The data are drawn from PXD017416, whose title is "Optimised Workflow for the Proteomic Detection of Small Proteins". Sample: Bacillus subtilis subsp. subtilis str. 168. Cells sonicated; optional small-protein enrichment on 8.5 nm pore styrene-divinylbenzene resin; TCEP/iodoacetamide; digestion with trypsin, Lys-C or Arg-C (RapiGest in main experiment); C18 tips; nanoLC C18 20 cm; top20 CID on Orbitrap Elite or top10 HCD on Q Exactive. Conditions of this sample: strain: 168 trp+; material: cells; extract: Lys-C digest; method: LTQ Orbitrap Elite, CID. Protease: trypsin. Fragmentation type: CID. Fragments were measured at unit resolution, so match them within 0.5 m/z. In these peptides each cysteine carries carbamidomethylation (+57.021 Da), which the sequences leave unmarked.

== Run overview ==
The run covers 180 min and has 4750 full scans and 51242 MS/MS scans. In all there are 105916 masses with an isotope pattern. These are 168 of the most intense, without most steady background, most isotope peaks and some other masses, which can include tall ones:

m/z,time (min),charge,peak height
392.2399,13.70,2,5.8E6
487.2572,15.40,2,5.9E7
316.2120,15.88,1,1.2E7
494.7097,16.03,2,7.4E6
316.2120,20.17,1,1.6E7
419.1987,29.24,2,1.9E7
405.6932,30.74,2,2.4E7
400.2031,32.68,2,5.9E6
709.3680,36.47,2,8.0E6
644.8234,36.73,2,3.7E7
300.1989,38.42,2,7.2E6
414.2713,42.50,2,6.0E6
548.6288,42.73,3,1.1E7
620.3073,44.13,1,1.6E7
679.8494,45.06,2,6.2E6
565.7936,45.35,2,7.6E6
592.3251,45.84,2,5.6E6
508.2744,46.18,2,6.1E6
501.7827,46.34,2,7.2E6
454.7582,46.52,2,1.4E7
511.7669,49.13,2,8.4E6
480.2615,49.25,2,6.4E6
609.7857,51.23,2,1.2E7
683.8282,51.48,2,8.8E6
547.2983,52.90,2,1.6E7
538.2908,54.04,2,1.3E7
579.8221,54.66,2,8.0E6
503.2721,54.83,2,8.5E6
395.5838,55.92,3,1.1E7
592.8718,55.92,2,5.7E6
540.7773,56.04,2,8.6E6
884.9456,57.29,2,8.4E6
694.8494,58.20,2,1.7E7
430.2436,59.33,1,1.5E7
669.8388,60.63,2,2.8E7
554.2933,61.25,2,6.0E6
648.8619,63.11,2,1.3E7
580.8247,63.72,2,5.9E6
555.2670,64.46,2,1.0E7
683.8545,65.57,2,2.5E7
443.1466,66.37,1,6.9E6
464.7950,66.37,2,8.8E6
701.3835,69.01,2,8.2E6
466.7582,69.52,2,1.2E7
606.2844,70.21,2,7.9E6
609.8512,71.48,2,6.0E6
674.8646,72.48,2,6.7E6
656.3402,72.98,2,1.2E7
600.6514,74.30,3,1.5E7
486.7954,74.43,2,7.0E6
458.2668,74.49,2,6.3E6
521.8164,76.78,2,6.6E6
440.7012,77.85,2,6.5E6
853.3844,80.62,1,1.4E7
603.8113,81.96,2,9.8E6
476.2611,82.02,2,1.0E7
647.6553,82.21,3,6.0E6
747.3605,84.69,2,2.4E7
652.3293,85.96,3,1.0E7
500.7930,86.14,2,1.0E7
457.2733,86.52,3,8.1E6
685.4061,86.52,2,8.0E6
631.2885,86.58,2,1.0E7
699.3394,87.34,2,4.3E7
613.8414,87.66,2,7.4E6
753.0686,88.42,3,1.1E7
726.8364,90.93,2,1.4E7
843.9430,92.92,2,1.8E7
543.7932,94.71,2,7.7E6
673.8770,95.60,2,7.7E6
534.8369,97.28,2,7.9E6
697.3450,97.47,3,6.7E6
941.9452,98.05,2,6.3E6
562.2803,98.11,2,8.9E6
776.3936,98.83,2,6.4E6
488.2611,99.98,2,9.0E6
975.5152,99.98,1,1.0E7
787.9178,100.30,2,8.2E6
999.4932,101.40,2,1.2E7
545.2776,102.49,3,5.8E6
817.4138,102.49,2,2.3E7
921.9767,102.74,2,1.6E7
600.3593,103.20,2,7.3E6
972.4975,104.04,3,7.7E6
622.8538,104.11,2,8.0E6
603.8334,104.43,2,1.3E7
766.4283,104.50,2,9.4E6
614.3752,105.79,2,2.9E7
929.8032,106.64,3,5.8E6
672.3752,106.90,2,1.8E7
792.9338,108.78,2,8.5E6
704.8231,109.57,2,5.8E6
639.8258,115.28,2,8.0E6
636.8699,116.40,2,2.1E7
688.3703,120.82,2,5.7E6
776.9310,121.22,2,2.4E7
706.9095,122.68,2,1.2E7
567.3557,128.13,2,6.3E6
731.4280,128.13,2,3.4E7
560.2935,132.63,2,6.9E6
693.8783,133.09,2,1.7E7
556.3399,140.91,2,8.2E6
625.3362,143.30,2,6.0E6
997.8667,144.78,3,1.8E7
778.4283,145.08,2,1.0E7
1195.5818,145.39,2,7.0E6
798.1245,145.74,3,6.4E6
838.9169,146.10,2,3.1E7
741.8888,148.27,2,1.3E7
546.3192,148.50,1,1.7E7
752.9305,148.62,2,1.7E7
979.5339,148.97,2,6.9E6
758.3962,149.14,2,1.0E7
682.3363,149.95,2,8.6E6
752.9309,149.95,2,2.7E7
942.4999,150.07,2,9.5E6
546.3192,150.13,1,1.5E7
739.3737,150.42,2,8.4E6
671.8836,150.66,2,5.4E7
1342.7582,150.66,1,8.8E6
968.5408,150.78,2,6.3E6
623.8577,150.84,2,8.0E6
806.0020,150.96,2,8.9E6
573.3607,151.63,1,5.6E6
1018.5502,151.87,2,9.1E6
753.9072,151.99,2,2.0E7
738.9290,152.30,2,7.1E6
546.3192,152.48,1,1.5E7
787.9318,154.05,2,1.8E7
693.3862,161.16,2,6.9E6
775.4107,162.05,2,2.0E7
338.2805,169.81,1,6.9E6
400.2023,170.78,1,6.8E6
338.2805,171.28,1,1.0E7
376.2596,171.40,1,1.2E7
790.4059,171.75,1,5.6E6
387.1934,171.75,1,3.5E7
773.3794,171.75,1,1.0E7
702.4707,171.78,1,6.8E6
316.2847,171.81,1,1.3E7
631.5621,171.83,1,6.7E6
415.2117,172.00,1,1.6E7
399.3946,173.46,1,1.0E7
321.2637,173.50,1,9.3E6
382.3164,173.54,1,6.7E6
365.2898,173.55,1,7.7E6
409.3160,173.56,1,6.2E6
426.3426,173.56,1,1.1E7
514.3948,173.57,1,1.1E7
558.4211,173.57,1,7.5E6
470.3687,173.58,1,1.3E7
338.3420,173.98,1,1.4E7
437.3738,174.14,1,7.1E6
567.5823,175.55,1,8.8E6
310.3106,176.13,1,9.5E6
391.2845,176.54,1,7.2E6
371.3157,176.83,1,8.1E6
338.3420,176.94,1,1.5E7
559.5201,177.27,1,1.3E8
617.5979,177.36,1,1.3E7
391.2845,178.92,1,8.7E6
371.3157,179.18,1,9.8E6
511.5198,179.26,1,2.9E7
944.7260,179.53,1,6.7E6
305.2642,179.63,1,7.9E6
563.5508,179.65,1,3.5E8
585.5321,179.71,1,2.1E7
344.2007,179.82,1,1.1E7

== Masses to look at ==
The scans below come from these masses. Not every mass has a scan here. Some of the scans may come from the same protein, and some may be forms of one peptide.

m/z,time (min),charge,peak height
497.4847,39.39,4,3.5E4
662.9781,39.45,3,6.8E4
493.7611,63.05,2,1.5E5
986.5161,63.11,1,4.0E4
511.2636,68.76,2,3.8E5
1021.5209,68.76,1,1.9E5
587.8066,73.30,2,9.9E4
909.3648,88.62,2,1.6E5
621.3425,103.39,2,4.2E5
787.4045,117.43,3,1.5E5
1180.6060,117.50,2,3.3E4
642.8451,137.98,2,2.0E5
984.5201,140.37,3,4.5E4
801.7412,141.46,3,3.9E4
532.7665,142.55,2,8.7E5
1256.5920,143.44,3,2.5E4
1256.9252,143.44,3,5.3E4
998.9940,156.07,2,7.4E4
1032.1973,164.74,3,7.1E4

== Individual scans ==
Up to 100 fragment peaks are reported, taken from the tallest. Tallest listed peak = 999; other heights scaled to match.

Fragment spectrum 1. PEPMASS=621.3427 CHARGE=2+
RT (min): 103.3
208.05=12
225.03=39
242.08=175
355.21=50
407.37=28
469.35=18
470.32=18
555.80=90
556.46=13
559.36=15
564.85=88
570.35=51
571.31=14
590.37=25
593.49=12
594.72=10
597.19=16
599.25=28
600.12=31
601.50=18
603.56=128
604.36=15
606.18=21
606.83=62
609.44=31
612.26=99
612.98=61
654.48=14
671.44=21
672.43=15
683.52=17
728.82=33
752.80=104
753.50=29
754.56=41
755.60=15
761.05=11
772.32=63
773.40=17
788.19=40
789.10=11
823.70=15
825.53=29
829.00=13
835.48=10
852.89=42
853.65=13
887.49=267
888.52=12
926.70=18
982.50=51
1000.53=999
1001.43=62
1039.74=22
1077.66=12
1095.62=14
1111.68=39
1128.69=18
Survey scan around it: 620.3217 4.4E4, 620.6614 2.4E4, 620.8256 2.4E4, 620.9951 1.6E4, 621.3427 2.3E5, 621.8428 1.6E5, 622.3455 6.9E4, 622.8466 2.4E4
Leading candidate: IQLDTTYFLK, 99%
What each peak is:
- b2-NH3, 225.03
- b2, 242.08
- b3, 355.21
- y3, 407.37
- y9-H2O^2+, 555.80
- y9^2+, 564.85
- y4, 570.35
- prec-H2O^2+, 612.26
- y5, 671.44
- y6, 772.32
- y6 M+1, 773.40
- y7, 887.49
- y7 M+1, 888.52
- y8, 1000.53
- y8 M+1, 1001.43
- y9-NH3, 1111.68

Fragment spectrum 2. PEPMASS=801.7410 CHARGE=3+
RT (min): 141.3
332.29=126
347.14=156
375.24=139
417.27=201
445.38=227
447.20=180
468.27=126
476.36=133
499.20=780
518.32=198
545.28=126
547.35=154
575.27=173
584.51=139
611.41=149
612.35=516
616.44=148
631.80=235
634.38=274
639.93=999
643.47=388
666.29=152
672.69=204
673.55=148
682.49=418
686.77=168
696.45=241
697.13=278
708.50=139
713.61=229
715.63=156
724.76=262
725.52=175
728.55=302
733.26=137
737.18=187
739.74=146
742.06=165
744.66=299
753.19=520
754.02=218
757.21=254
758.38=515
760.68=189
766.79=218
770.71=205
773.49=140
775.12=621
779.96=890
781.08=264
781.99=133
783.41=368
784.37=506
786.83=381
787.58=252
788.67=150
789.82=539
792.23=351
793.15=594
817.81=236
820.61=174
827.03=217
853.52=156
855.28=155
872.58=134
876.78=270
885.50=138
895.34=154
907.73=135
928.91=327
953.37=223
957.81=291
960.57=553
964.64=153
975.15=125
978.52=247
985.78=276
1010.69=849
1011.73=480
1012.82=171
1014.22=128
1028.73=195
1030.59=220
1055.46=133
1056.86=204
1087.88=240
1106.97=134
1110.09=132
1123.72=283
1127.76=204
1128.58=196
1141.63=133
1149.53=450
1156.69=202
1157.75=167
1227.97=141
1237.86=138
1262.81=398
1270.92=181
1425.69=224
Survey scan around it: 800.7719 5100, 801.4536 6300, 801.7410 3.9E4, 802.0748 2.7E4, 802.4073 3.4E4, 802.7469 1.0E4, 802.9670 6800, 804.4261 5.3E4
Leading candidate: unidentified

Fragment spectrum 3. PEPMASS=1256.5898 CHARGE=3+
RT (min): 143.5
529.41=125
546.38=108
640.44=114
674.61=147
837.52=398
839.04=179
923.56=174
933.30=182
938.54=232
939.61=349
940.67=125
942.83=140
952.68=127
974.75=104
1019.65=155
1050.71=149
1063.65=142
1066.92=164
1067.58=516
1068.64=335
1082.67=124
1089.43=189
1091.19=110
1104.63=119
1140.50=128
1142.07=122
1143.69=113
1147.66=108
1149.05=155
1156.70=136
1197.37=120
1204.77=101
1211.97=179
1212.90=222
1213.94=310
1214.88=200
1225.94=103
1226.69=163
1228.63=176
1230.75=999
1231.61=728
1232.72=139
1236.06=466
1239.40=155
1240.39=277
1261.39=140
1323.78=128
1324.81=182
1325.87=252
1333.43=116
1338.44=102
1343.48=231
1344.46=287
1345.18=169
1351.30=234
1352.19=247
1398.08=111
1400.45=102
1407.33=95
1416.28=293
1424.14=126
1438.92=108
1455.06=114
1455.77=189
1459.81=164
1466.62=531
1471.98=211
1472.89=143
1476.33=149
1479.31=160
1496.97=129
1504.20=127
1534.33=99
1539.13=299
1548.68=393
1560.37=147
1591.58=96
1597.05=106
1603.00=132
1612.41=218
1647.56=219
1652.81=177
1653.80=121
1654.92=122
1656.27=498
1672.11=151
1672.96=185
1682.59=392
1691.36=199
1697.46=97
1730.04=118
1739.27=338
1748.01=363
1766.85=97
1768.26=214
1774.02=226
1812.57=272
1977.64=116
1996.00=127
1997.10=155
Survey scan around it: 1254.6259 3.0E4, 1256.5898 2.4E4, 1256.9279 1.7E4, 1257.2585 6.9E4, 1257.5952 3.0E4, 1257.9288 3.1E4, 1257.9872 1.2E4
Leading candidate: NDPYALHVNGEIDDVDDITAEQLYETYQSAIQK, 99%
What each peak is:
- y5, 546.38
- y7, 837.52
- y8, 938.54
- y9, 1067.58
- y9 M+1, 1068.64
- b21^2+, 1149.05
- y10, 1230.75
- y10 M+1, 1231.61
- b12, 1323.78
- y23^2+, 1344.46
- b24^2+, 1351.30
- b26^2+, 1466.62
- y26^2+, 1479.31
- b15, 1652.81
- b18, 1996.00
- b18 M+1, 1997.10

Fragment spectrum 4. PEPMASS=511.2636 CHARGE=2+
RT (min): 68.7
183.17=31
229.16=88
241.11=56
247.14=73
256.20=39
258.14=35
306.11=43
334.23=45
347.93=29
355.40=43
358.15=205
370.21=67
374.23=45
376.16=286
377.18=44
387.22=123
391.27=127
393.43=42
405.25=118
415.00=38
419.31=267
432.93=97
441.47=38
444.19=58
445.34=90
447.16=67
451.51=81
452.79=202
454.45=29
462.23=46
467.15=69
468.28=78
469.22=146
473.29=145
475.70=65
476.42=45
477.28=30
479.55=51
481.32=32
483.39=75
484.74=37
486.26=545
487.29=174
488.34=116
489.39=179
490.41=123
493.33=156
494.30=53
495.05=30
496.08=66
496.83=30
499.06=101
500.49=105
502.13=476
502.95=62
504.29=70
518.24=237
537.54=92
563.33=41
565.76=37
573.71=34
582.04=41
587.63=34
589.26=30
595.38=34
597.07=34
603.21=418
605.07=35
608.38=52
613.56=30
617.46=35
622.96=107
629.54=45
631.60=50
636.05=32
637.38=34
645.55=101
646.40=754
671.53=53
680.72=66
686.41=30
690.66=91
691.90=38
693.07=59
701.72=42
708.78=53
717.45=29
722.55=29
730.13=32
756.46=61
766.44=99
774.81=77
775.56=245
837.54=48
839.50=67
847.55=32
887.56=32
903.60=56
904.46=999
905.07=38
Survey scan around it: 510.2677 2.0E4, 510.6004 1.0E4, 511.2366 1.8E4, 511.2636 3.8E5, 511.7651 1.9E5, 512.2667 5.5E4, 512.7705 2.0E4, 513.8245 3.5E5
Leading candidate: LAAYVQEEV, 99%
What each peak is:
- y2-H2O, 229.16
- y2, 247.14
- b3, 256.20
- y3-H2O, 358.15
- y3, 376.16
- y3 M+1, 377.18
- a4, 391.27
- b4, 419.31
- prec-H2O^2+, 502.13
- y4, 504.29
- b5, 518.24
- y5, 603.21
- b6, 646.40
- y6, 766.44
- b7, 775.56
- b8, 904.46

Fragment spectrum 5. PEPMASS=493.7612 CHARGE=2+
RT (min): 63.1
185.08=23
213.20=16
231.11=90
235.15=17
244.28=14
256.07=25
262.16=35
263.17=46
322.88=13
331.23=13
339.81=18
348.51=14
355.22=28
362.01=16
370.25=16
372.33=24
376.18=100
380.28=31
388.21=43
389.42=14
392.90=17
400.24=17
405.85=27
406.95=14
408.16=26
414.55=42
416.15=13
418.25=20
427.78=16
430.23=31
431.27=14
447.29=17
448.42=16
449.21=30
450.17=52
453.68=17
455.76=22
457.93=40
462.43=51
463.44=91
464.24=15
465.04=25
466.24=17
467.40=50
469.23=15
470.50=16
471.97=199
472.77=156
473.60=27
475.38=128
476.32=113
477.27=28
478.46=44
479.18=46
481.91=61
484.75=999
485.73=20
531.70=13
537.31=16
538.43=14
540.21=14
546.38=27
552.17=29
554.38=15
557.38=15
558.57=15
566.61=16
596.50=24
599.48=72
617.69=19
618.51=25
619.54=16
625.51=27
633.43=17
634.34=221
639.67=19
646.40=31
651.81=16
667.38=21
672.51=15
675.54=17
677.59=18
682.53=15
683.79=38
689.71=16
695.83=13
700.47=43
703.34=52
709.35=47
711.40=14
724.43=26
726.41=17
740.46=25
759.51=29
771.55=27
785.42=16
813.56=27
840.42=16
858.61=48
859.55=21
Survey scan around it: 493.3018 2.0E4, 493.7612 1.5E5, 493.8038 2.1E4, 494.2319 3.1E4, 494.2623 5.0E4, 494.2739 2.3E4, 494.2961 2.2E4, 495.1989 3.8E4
Leading candidate: (carb)-DQTPLLEK, 90%
What each peak is:
- y3-NH3, 372.33
- b3, 388.21
- prec-H2O^2+, 484.75
- y5, 599.48
- y6, 700.47

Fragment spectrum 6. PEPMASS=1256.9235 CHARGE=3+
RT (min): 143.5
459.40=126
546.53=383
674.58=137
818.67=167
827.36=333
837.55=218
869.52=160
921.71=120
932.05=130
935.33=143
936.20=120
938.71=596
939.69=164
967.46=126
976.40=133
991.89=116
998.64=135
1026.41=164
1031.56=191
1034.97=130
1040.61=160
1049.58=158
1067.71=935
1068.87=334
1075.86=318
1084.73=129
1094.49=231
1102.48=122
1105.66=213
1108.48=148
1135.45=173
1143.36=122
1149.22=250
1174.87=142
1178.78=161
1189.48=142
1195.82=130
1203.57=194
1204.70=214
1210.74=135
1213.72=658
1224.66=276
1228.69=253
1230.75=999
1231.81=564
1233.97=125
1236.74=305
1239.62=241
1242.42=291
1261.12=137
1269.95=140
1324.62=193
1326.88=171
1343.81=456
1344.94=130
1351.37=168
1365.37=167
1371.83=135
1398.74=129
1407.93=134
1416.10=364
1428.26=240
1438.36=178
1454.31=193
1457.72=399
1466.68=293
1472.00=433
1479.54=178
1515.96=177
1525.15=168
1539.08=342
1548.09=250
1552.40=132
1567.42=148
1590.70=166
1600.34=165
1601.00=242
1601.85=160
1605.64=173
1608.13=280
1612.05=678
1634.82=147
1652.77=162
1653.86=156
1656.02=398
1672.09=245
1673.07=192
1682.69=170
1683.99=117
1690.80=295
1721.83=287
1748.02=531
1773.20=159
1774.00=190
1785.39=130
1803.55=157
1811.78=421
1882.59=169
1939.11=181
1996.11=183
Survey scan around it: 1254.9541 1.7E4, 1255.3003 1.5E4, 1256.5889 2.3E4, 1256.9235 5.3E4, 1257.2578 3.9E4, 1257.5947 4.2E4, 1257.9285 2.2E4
Leading candidate: NDPYALHVN(deam)GEIDDVDDITAEQLYETYQSAIQK, 50% or NDPYALHVNGEIDDVDDITAEQ(deam)LYETYQSAIQK, 5% or none of these, 45%
What each peak is for the first candidate:
- y4, 459.40
- y5, 546.53
- y6, 674.58
- b15^2+, 827.36
- y7, 837.55
- y8, 938.71
- y8 M+1, 939.69
- b19-H2O^2+, 1040.61
- y9, 1067.71
- y9 M+1, 1068.87
- y19^2+, 1108.48
- b22-H2O^2+, 1204.70
- b22^2+, 1213.72
- y10, 1230.75
- y10 M+1, 1231.81
- y11, 1343.81
- y11 M+1, 1344.94
- b25^2+, 1416.10
- b26-H2O^2+, 1457.72
- y12, 1472.00
- y13, 1601.00
- y13 M+1, 1601.85
- b29^2+, 1656.02
- y14, 1672.09
- y14 M+1, 1673.07
- y30^2+, 1721.83
- b31^2+, 1748.02
- b32^2+, 1811.78

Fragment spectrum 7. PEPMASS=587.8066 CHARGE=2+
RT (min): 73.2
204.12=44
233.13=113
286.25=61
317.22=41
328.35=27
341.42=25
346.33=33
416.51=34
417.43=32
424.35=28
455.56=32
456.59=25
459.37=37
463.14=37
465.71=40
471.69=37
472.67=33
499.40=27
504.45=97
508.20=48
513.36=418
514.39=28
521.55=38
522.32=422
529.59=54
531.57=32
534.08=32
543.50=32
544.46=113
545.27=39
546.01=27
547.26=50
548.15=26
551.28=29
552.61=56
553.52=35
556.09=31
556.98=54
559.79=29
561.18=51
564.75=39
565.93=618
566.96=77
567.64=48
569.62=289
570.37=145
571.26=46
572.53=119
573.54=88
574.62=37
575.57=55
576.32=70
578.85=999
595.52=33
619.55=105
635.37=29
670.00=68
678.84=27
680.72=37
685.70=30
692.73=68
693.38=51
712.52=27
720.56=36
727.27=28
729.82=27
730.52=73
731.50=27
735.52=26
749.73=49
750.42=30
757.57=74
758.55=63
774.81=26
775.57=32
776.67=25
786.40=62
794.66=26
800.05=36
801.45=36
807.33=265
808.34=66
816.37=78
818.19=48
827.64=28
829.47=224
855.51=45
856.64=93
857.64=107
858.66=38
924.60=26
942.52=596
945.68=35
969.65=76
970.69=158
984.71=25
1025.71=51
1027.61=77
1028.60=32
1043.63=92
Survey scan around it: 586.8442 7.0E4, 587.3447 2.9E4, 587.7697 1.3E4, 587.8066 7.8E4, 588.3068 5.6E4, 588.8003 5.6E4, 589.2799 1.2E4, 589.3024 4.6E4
Leading candidate: unknown

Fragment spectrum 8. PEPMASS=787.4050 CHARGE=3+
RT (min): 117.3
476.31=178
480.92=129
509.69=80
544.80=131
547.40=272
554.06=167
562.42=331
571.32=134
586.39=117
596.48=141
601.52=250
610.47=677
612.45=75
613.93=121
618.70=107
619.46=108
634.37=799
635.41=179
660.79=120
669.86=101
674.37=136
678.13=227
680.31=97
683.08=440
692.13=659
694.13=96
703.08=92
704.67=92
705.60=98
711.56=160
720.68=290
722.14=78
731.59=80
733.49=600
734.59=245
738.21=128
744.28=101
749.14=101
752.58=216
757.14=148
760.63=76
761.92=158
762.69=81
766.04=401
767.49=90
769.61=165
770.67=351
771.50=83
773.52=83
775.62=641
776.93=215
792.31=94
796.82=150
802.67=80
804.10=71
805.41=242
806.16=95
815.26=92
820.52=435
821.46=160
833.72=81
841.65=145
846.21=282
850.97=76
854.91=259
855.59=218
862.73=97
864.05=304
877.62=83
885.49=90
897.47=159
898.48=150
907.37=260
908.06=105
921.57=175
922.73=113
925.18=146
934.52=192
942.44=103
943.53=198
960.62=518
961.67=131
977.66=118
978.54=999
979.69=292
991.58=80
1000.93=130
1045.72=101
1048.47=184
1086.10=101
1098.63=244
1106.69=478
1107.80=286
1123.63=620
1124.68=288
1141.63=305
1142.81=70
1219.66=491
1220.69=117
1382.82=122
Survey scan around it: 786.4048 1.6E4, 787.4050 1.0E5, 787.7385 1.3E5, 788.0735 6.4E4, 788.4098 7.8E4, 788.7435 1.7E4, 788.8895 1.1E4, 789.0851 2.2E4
Leading candidate: TAGLRSYLDELYGTSVSADLTK, 99%
What each peak is:
- y4, 476.31
- y5, 547.40
- b10^2+, 554.06
- y11^2+, 571.32
- b6, 586.39
- b11^2+, 610.47
- y6, 634.37
- y6 M+1, 635.41
- b12-H2O^2+, 683.08
- b12^2+, 692.13
- b13^2+, 720.68
- y7, 733.49
- y7 M+1, 734.59
- y8, 820.52
- y8 M+1, 821.46
- b16^2+, 864.05
- y9, 921.57
- y9 M+1, 922.73
- b9, 977.66
- y10, 978.54
- y10 M+1, 979.69
- b19-H2O^2+, 991.58
- b10, 1106.69
- y11, 1141.63
- y11 M+1, 1142.81
- b11, 1219.66
- b11 M+1, 1220.69
- b12, 1382.82

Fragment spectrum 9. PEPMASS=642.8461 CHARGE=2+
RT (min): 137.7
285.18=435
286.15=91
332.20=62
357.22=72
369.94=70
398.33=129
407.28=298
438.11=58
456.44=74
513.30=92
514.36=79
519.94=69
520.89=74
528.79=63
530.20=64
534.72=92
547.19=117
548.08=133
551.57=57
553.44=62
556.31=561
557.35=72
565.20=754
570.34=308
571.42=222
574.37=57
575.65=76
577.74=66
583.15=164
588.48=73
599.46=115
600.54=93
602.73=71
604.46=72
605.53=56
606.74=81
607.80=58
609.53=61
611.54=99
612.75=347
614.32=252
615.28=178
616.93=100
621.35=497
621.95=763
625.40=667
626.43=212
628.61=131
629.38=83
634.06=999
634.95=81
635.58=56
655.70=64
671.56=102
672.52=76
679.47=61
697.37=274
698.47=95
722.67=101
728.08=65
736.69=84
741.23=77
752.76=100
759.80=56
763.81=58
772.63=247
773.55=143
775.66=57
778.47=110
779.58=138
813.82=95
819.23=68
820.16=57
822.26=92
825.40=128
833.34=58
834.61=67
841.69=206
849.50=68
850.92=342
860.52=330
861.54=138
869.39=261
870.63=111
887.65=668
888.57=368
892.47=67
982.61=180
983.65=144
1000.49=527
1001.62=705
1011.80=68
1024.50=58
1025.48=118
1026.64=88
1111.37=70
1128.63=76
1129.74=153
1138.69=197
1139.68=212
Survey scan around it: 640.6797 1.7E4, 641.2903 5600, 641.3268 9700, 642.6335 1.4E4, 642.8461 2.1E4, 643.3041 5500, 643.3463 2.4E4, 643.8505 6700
Compared with scan 1, this peptide measures about 43.01 Da heavier. Recurring here: scan 1's y3, y4, y7, y8 and y9^2+. Moved by the same mass: that scan's b2 to 285.18, b3 to 398.33.
Leading candidate: (carb)-IQLDTTYFLK, 85% or none of these, 15%
What each peak is:
- b2, 285.18
- b3, 398.33
- y3, 407.28
- b4, 513.30
- y9^2+, 565.20
- y4, 570.34
- b5, 614.32
- prec-H2O^2+, 634.06
- b6-H2O, 697.37
- b6-H2O M+1, 698.47
- y7, 887.65
- y7 M+1, 888.57
- y8, 1000.49
- b8, 1025.48
- b8 M+1, 1026.64
- y9, 1128.63
- b9, 1138.69

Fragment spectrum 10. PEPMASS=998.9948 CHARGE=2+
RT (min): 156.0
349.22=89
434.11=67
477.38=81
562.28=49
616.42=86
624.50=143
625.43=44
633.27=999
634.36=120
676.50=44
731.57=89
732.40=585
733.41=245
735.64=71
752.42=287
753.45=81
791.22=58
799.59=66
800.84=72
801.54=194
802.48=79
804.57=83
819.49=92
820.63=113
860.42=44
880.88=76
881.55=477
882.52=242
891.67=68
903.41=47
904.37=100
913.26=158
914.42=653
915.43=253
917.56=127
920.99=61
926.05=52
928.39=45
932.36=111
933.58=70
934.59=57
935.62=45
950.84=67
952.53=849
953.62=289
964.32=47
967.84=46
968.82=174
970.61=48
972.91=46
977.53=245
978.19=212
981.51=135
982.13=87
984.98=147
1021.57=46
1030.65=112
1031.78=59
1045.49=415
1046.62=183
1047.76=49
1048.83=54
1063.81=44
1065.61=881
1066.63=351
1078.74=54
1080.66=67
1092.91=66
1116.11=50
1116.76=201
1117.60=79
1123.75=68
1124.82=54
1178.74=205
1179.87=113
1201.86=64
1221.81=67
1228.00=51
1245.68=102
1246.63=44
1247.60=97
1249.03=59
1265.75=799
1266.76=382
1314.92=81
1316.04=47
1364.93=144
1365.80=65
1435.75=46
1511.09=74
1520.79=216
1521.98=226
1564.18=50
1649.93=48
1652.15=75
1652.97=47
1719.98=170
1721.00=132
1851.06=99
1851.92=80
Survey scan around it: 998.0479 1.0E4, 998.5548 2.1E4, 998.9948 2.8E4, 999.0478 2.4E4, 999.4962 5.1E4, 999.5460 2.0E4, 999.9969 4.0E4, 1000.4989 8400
Leading candidate: (carb)-NFEQAVSIIAEQFQAMK, 90%
What each peak is:
- y3, 349.22
- b3, 434.11
- y4, 477.38
- b4, 562.28
- b5-NH3, 616.42
- y5 or y11-H2O^2+, 624.50
- b5, 633.27
- b5 M+1, 634.36
- b6, 732.40
- b6 M+1, 733.41
- y6, 752.42
- y6 M+1, 753.45
- b7-H2O, 801.54
- b7, 819.49
- y7, 881.55
- y7 M+1, 882.52
- b8-H2O, 914.42
- b8-H2O M+1, 915.43
- y8, 952.53
- y8 M+1, 953.62
- b9, 1045.49
- b9 M+1, 1046.62
- y9, 1065.61
- y9 M+1, 1066.63
- b10, 1116.76
- b10 M+1, 1117.60
- y10, 1178.74
- y10 M+1, 1179.87
- b11, 1245.68
- b11 M+1, 1246.63
- y11, 1265.75
- y11 M+1, 1266.76
- y12, 1364.93
- y12 M+1, 1365.80
- y13, 1435.75
- b13, 1520.79
- b13 M+1, 1521.98
- b15, 1719.98
- b15 M+1, 1721.00
- b16, 1851.06
- b16 M+1, 1851.92

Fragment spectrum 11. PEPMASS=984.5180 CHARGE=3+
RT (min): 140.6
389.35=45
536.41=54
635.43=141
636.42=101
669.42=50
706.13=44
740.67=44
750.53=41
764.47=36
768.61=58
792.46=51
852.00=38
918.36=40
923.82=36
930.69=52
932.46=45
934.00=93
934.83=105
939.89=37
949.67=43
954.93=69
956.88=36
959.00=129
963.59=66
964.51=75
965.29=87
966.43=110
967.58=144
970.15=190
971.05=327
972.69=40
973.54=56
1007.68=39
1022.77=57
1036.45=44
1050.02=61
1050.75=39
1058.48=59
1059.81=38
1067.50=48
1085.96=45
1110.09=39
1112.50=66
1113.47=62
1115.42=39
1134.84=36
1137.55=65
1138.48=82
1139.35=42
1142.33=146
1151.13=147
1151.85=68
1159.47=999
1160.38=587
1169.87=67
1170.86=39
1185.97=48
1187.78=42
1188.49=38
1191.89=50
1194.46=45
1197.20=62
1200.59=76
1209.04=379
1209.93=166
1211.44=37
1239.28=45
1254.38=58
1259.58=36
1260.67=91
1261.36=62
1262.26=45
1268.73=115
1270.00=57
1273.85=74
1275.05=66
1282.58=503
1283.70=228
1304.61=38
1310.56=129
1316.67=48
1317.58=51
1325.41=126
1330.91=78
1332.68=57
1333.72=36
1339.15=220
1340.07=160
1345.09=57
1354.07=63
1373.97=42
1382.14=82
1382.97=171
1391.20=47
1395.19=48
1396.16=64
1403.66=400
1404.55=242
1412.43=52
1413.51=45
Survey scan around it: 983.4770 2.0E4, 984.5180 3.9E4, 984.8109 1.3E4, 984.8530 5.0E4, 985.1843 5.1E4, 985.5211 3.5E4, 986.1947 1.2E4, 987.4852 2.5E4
Leading candidate: (carb)-TGLQARPAALFVQEANRFTSDVFLEK, 60% or none of these, 40%
What each peak is:
- y3, 389.35
- y4, 536.41
- y5, 635.43
- b17^2+, 934.00
- y16^2+, 965.29
- b21^2+, 1159.47
- b22^2+, 1209.04
- b12, 1268.73
- b23^2+, 1282.58
- b24^2+, 1339.15
- b25^2+, 1403.66

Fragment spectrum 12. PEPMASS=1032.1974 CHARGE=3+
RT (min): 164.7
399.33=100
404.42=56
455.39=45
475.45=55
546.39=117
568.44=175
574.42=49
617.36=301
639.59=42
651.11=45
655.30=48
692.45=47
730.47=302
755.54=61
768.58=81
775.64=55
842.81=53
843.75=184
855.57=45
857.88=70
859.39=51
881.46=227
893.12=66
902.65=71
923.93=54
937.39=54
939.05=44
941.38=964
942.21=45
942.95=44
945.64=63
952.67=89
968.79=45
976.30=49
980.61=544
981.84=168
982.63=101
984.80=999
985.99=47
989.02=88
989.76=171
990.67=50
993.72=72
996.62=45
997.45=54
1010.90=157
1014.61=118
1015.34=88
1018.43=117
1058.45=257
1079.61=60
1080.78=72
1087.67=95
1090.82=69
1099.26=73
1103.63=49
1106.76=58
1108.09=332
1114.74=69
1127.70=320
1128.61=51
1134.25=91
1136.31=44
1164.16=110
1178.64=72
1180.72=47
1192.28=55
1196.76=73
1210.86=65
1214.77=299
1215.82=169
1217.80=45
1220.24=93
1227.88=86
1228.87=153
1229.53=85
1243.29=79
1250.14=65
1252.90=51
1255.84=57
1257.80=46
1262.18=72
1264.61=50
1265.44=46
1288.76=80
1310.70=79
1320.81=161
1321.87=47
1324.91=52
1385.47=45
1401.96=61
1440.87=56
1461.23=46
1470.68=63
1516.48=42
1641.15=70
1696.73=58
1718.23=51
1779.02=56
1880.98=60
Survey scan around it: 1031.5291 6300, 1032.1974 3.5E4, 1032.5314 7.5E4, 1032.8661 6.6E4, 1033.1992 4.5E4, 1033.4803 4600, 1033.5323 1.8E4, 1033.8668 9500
Leading candidate: (carb)-GLQLLAELVFSPALEGDAFQSQYVAQEK, 55% or (carb)-GLQLLAEIVFSPALEGDAFQSQYVAQEK, 30%
What each peak is for the first candidate:
- b4, 455.39
- y4, 475.45
- b5, 568.44
- y5, 574.42
- b7, 768.58
- b8, 881.46
- y17^2+, 941.38
- y8 or a9, 952.67
- b9, 980.61
- y18^2+, 984.80
- y19^2+, 1058.45
- b10, 1127.70
- b10 M+1, 1128.61
- y21^2+, 1164.16
- b11-H2O, 1196.76
- b11, 1214.77
- b11 M+1, 1215.82
- y22^2+, 1228.87
- b24^2+, 1310.70
- y24^2+, 1320.81
- y13, 1470.68
- b17-H2O, 1779.02
- y17, 1880.98

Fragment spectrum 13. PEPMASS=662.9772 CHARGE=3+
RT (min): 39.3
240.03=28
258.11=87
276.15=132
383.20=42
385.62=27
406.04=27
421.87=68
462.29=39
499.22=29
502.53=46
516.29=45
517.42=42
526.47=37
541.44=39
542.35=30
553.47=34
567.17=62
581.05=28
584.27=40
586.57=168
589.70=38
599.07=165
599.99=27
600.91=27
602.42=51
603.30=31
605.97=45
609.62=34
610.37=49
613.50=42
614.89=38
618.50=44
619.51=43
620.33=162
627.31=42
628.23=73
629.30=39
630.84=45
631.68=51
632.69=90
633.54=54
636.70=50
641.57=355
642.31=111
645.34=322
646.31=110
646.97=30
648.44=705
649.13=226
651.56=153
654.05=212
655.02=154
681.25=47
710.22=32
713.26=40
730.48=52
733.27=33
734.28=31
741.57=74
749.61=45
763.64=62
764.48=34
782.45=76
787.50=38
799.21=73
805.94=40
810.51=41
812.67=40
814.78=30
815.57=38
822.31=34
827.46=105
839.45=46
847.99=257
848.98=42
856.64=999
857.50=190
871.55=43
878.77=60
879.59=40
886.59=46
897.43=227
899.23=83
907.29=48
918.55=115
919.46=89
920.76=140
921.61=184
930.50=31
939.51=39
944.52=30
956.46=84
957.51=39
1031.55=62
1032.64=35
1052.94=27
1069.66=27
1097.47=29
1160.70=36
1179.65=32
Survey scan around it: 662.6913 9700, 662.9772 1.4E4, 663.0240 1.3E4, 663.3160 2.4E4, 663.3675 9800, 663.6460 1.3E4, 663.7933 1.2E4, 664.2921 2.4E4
Leading candidate: TEERTLGMIENNHADEK, 99%
What each peak is:
- y2-H2O, 258.11
- y2, 276.15
- y4, 462.29
- y15^3+, 586.57
- y11-H2O^2+, 620.33
- b6, 730.48
- b7, 787.50
- y7, 827.46
- b15^2+, 856.64
- b8, 918.55
- b16^2+, 920.76
- y8, 956.46
- y8 M+1, 957.51
- b9, 1031.55
- b9 M+1, 1032.64
- y9, 1069.66
- b10, 1160.70

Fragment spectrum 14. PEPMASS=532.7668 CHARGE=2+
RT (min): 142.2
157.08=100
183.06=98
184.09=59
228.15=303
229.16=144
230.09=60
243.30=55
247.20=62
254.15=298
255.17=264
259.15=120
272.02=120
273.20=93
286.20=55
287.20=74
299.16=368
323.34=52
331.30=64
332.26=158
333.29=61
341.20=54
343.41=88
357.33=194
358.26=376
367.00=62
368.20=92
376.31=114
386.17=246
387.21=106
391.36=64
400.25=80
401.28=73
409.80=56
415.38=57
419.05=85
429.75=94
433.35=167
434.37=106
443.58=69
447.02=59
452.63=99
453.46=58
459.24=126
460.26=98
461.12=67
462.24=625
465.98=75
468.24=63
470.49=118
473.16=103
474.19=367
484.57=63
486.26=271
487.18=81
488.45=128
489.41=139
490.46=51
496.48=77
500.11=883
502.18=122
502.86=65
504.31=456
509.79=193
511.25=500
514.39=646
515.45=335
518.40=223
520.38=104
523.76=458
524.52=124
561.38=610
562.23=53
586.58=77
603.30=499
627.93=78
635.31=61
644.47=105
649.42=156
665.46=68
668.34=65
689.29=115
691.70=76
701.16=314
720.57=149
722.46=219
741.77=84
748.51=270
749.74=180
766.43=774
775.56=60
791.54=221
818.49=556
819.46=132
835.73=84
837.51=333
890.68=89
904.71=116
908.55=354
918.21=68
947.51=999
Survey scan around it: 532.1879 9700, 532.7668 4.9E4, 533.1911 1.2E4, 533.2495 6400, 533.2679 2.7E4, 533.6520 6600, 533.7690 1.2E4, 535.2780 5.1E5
Against scan 4, the neutral mass is about 43.01 Da heavier. The peaks in common include that scan's y2, y3, y4, y5 and y6. Moved by the same mass: scan 4's b3 to 299.16, b4 to 462.24, b5 to 561.38, b7 to 818.49, b8 to 947.51.
Leading candidate: (carb)-LAAYVQEEV, 90%
What each peak is:
- b1, 157.08
- b2, 228.15
- y2, 247.20
- b3, 299.16
- y3, 376.31
- b4, 462.24
- y4-H2O, 486.26
- y4-H2O M+1, 487.18
- y4, 504.31
- prec-H2O^2+, 523.76
- b5, 561.38
- b5 M+1, 562.23
- y5, 603.30
- y6, 766.43
- b7, 818.49
- y7, 837.51
- y8, 908.55
- b8, 947.51

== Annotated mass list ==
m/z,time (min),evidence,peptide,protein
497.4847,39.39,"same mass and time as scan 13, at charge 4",TEERTLGMIENNHADEK,ymfF
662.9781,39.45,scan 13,TEERTLGMIENNHADEK,ymfF
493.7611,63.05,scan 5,(carb)-DQTPLLEK,ymfF
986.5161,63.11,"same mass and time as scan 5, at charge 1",(carb)-DQTPLLEK,ymfF
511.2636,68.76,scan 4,LAAYVQEEV,crh
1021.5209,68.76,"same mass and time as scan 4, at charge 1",LAAYVQEEV,crh
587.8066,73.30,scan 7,no label,-
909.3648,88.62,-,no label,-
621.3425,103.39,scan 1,IQLDTTYFLK,ymfF
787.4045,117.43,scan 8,TAGLRSYLDELYGTSVSADLTK,ymfF
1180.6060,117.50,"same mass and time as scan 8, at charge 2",TAGLRSYLDELYGTSVSADLTK,ymfF
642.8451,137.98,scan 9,(carb)-IQLDTTYFLK,ymfF
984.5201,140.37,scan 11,(carb)-TGLQARPAALFVQEANRFTSDVFLEK (uncertain),"crh, if the peptide is right"
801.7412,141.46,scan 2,no label,-
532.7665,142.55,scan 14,(carb)-LAAYVQEEV,crh
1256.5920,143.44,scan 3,NDPYALHVNGEIDDVDDITAEQLYETYQSAIQK,ymfF
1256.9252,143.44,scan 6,NDPYALHVN(deam)GEIDDVDDITAEQLYETYQSAIQK (only a guess),"ymfF, if the peptide is right"
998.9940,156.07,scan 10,(carb)-NFEQAVSIIAEQFQAMK,ymfF
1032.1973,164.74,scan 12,(carb)-GLQLLAELVFSPALEGDAFQSQYVAQEK (I or L uncertain),ymfF

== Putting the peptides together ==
- Scans 1, 3, 5, 8, 9, 10, 12 and 13: 7 peptides of Probable inactive metalloprotease YmfF (ymfF, O31764). These scans cover residues 62-83, 104-139, 168-200, 226-242, 327-343 and 411-420 of its 426 residues. Scan 6 may belong here too.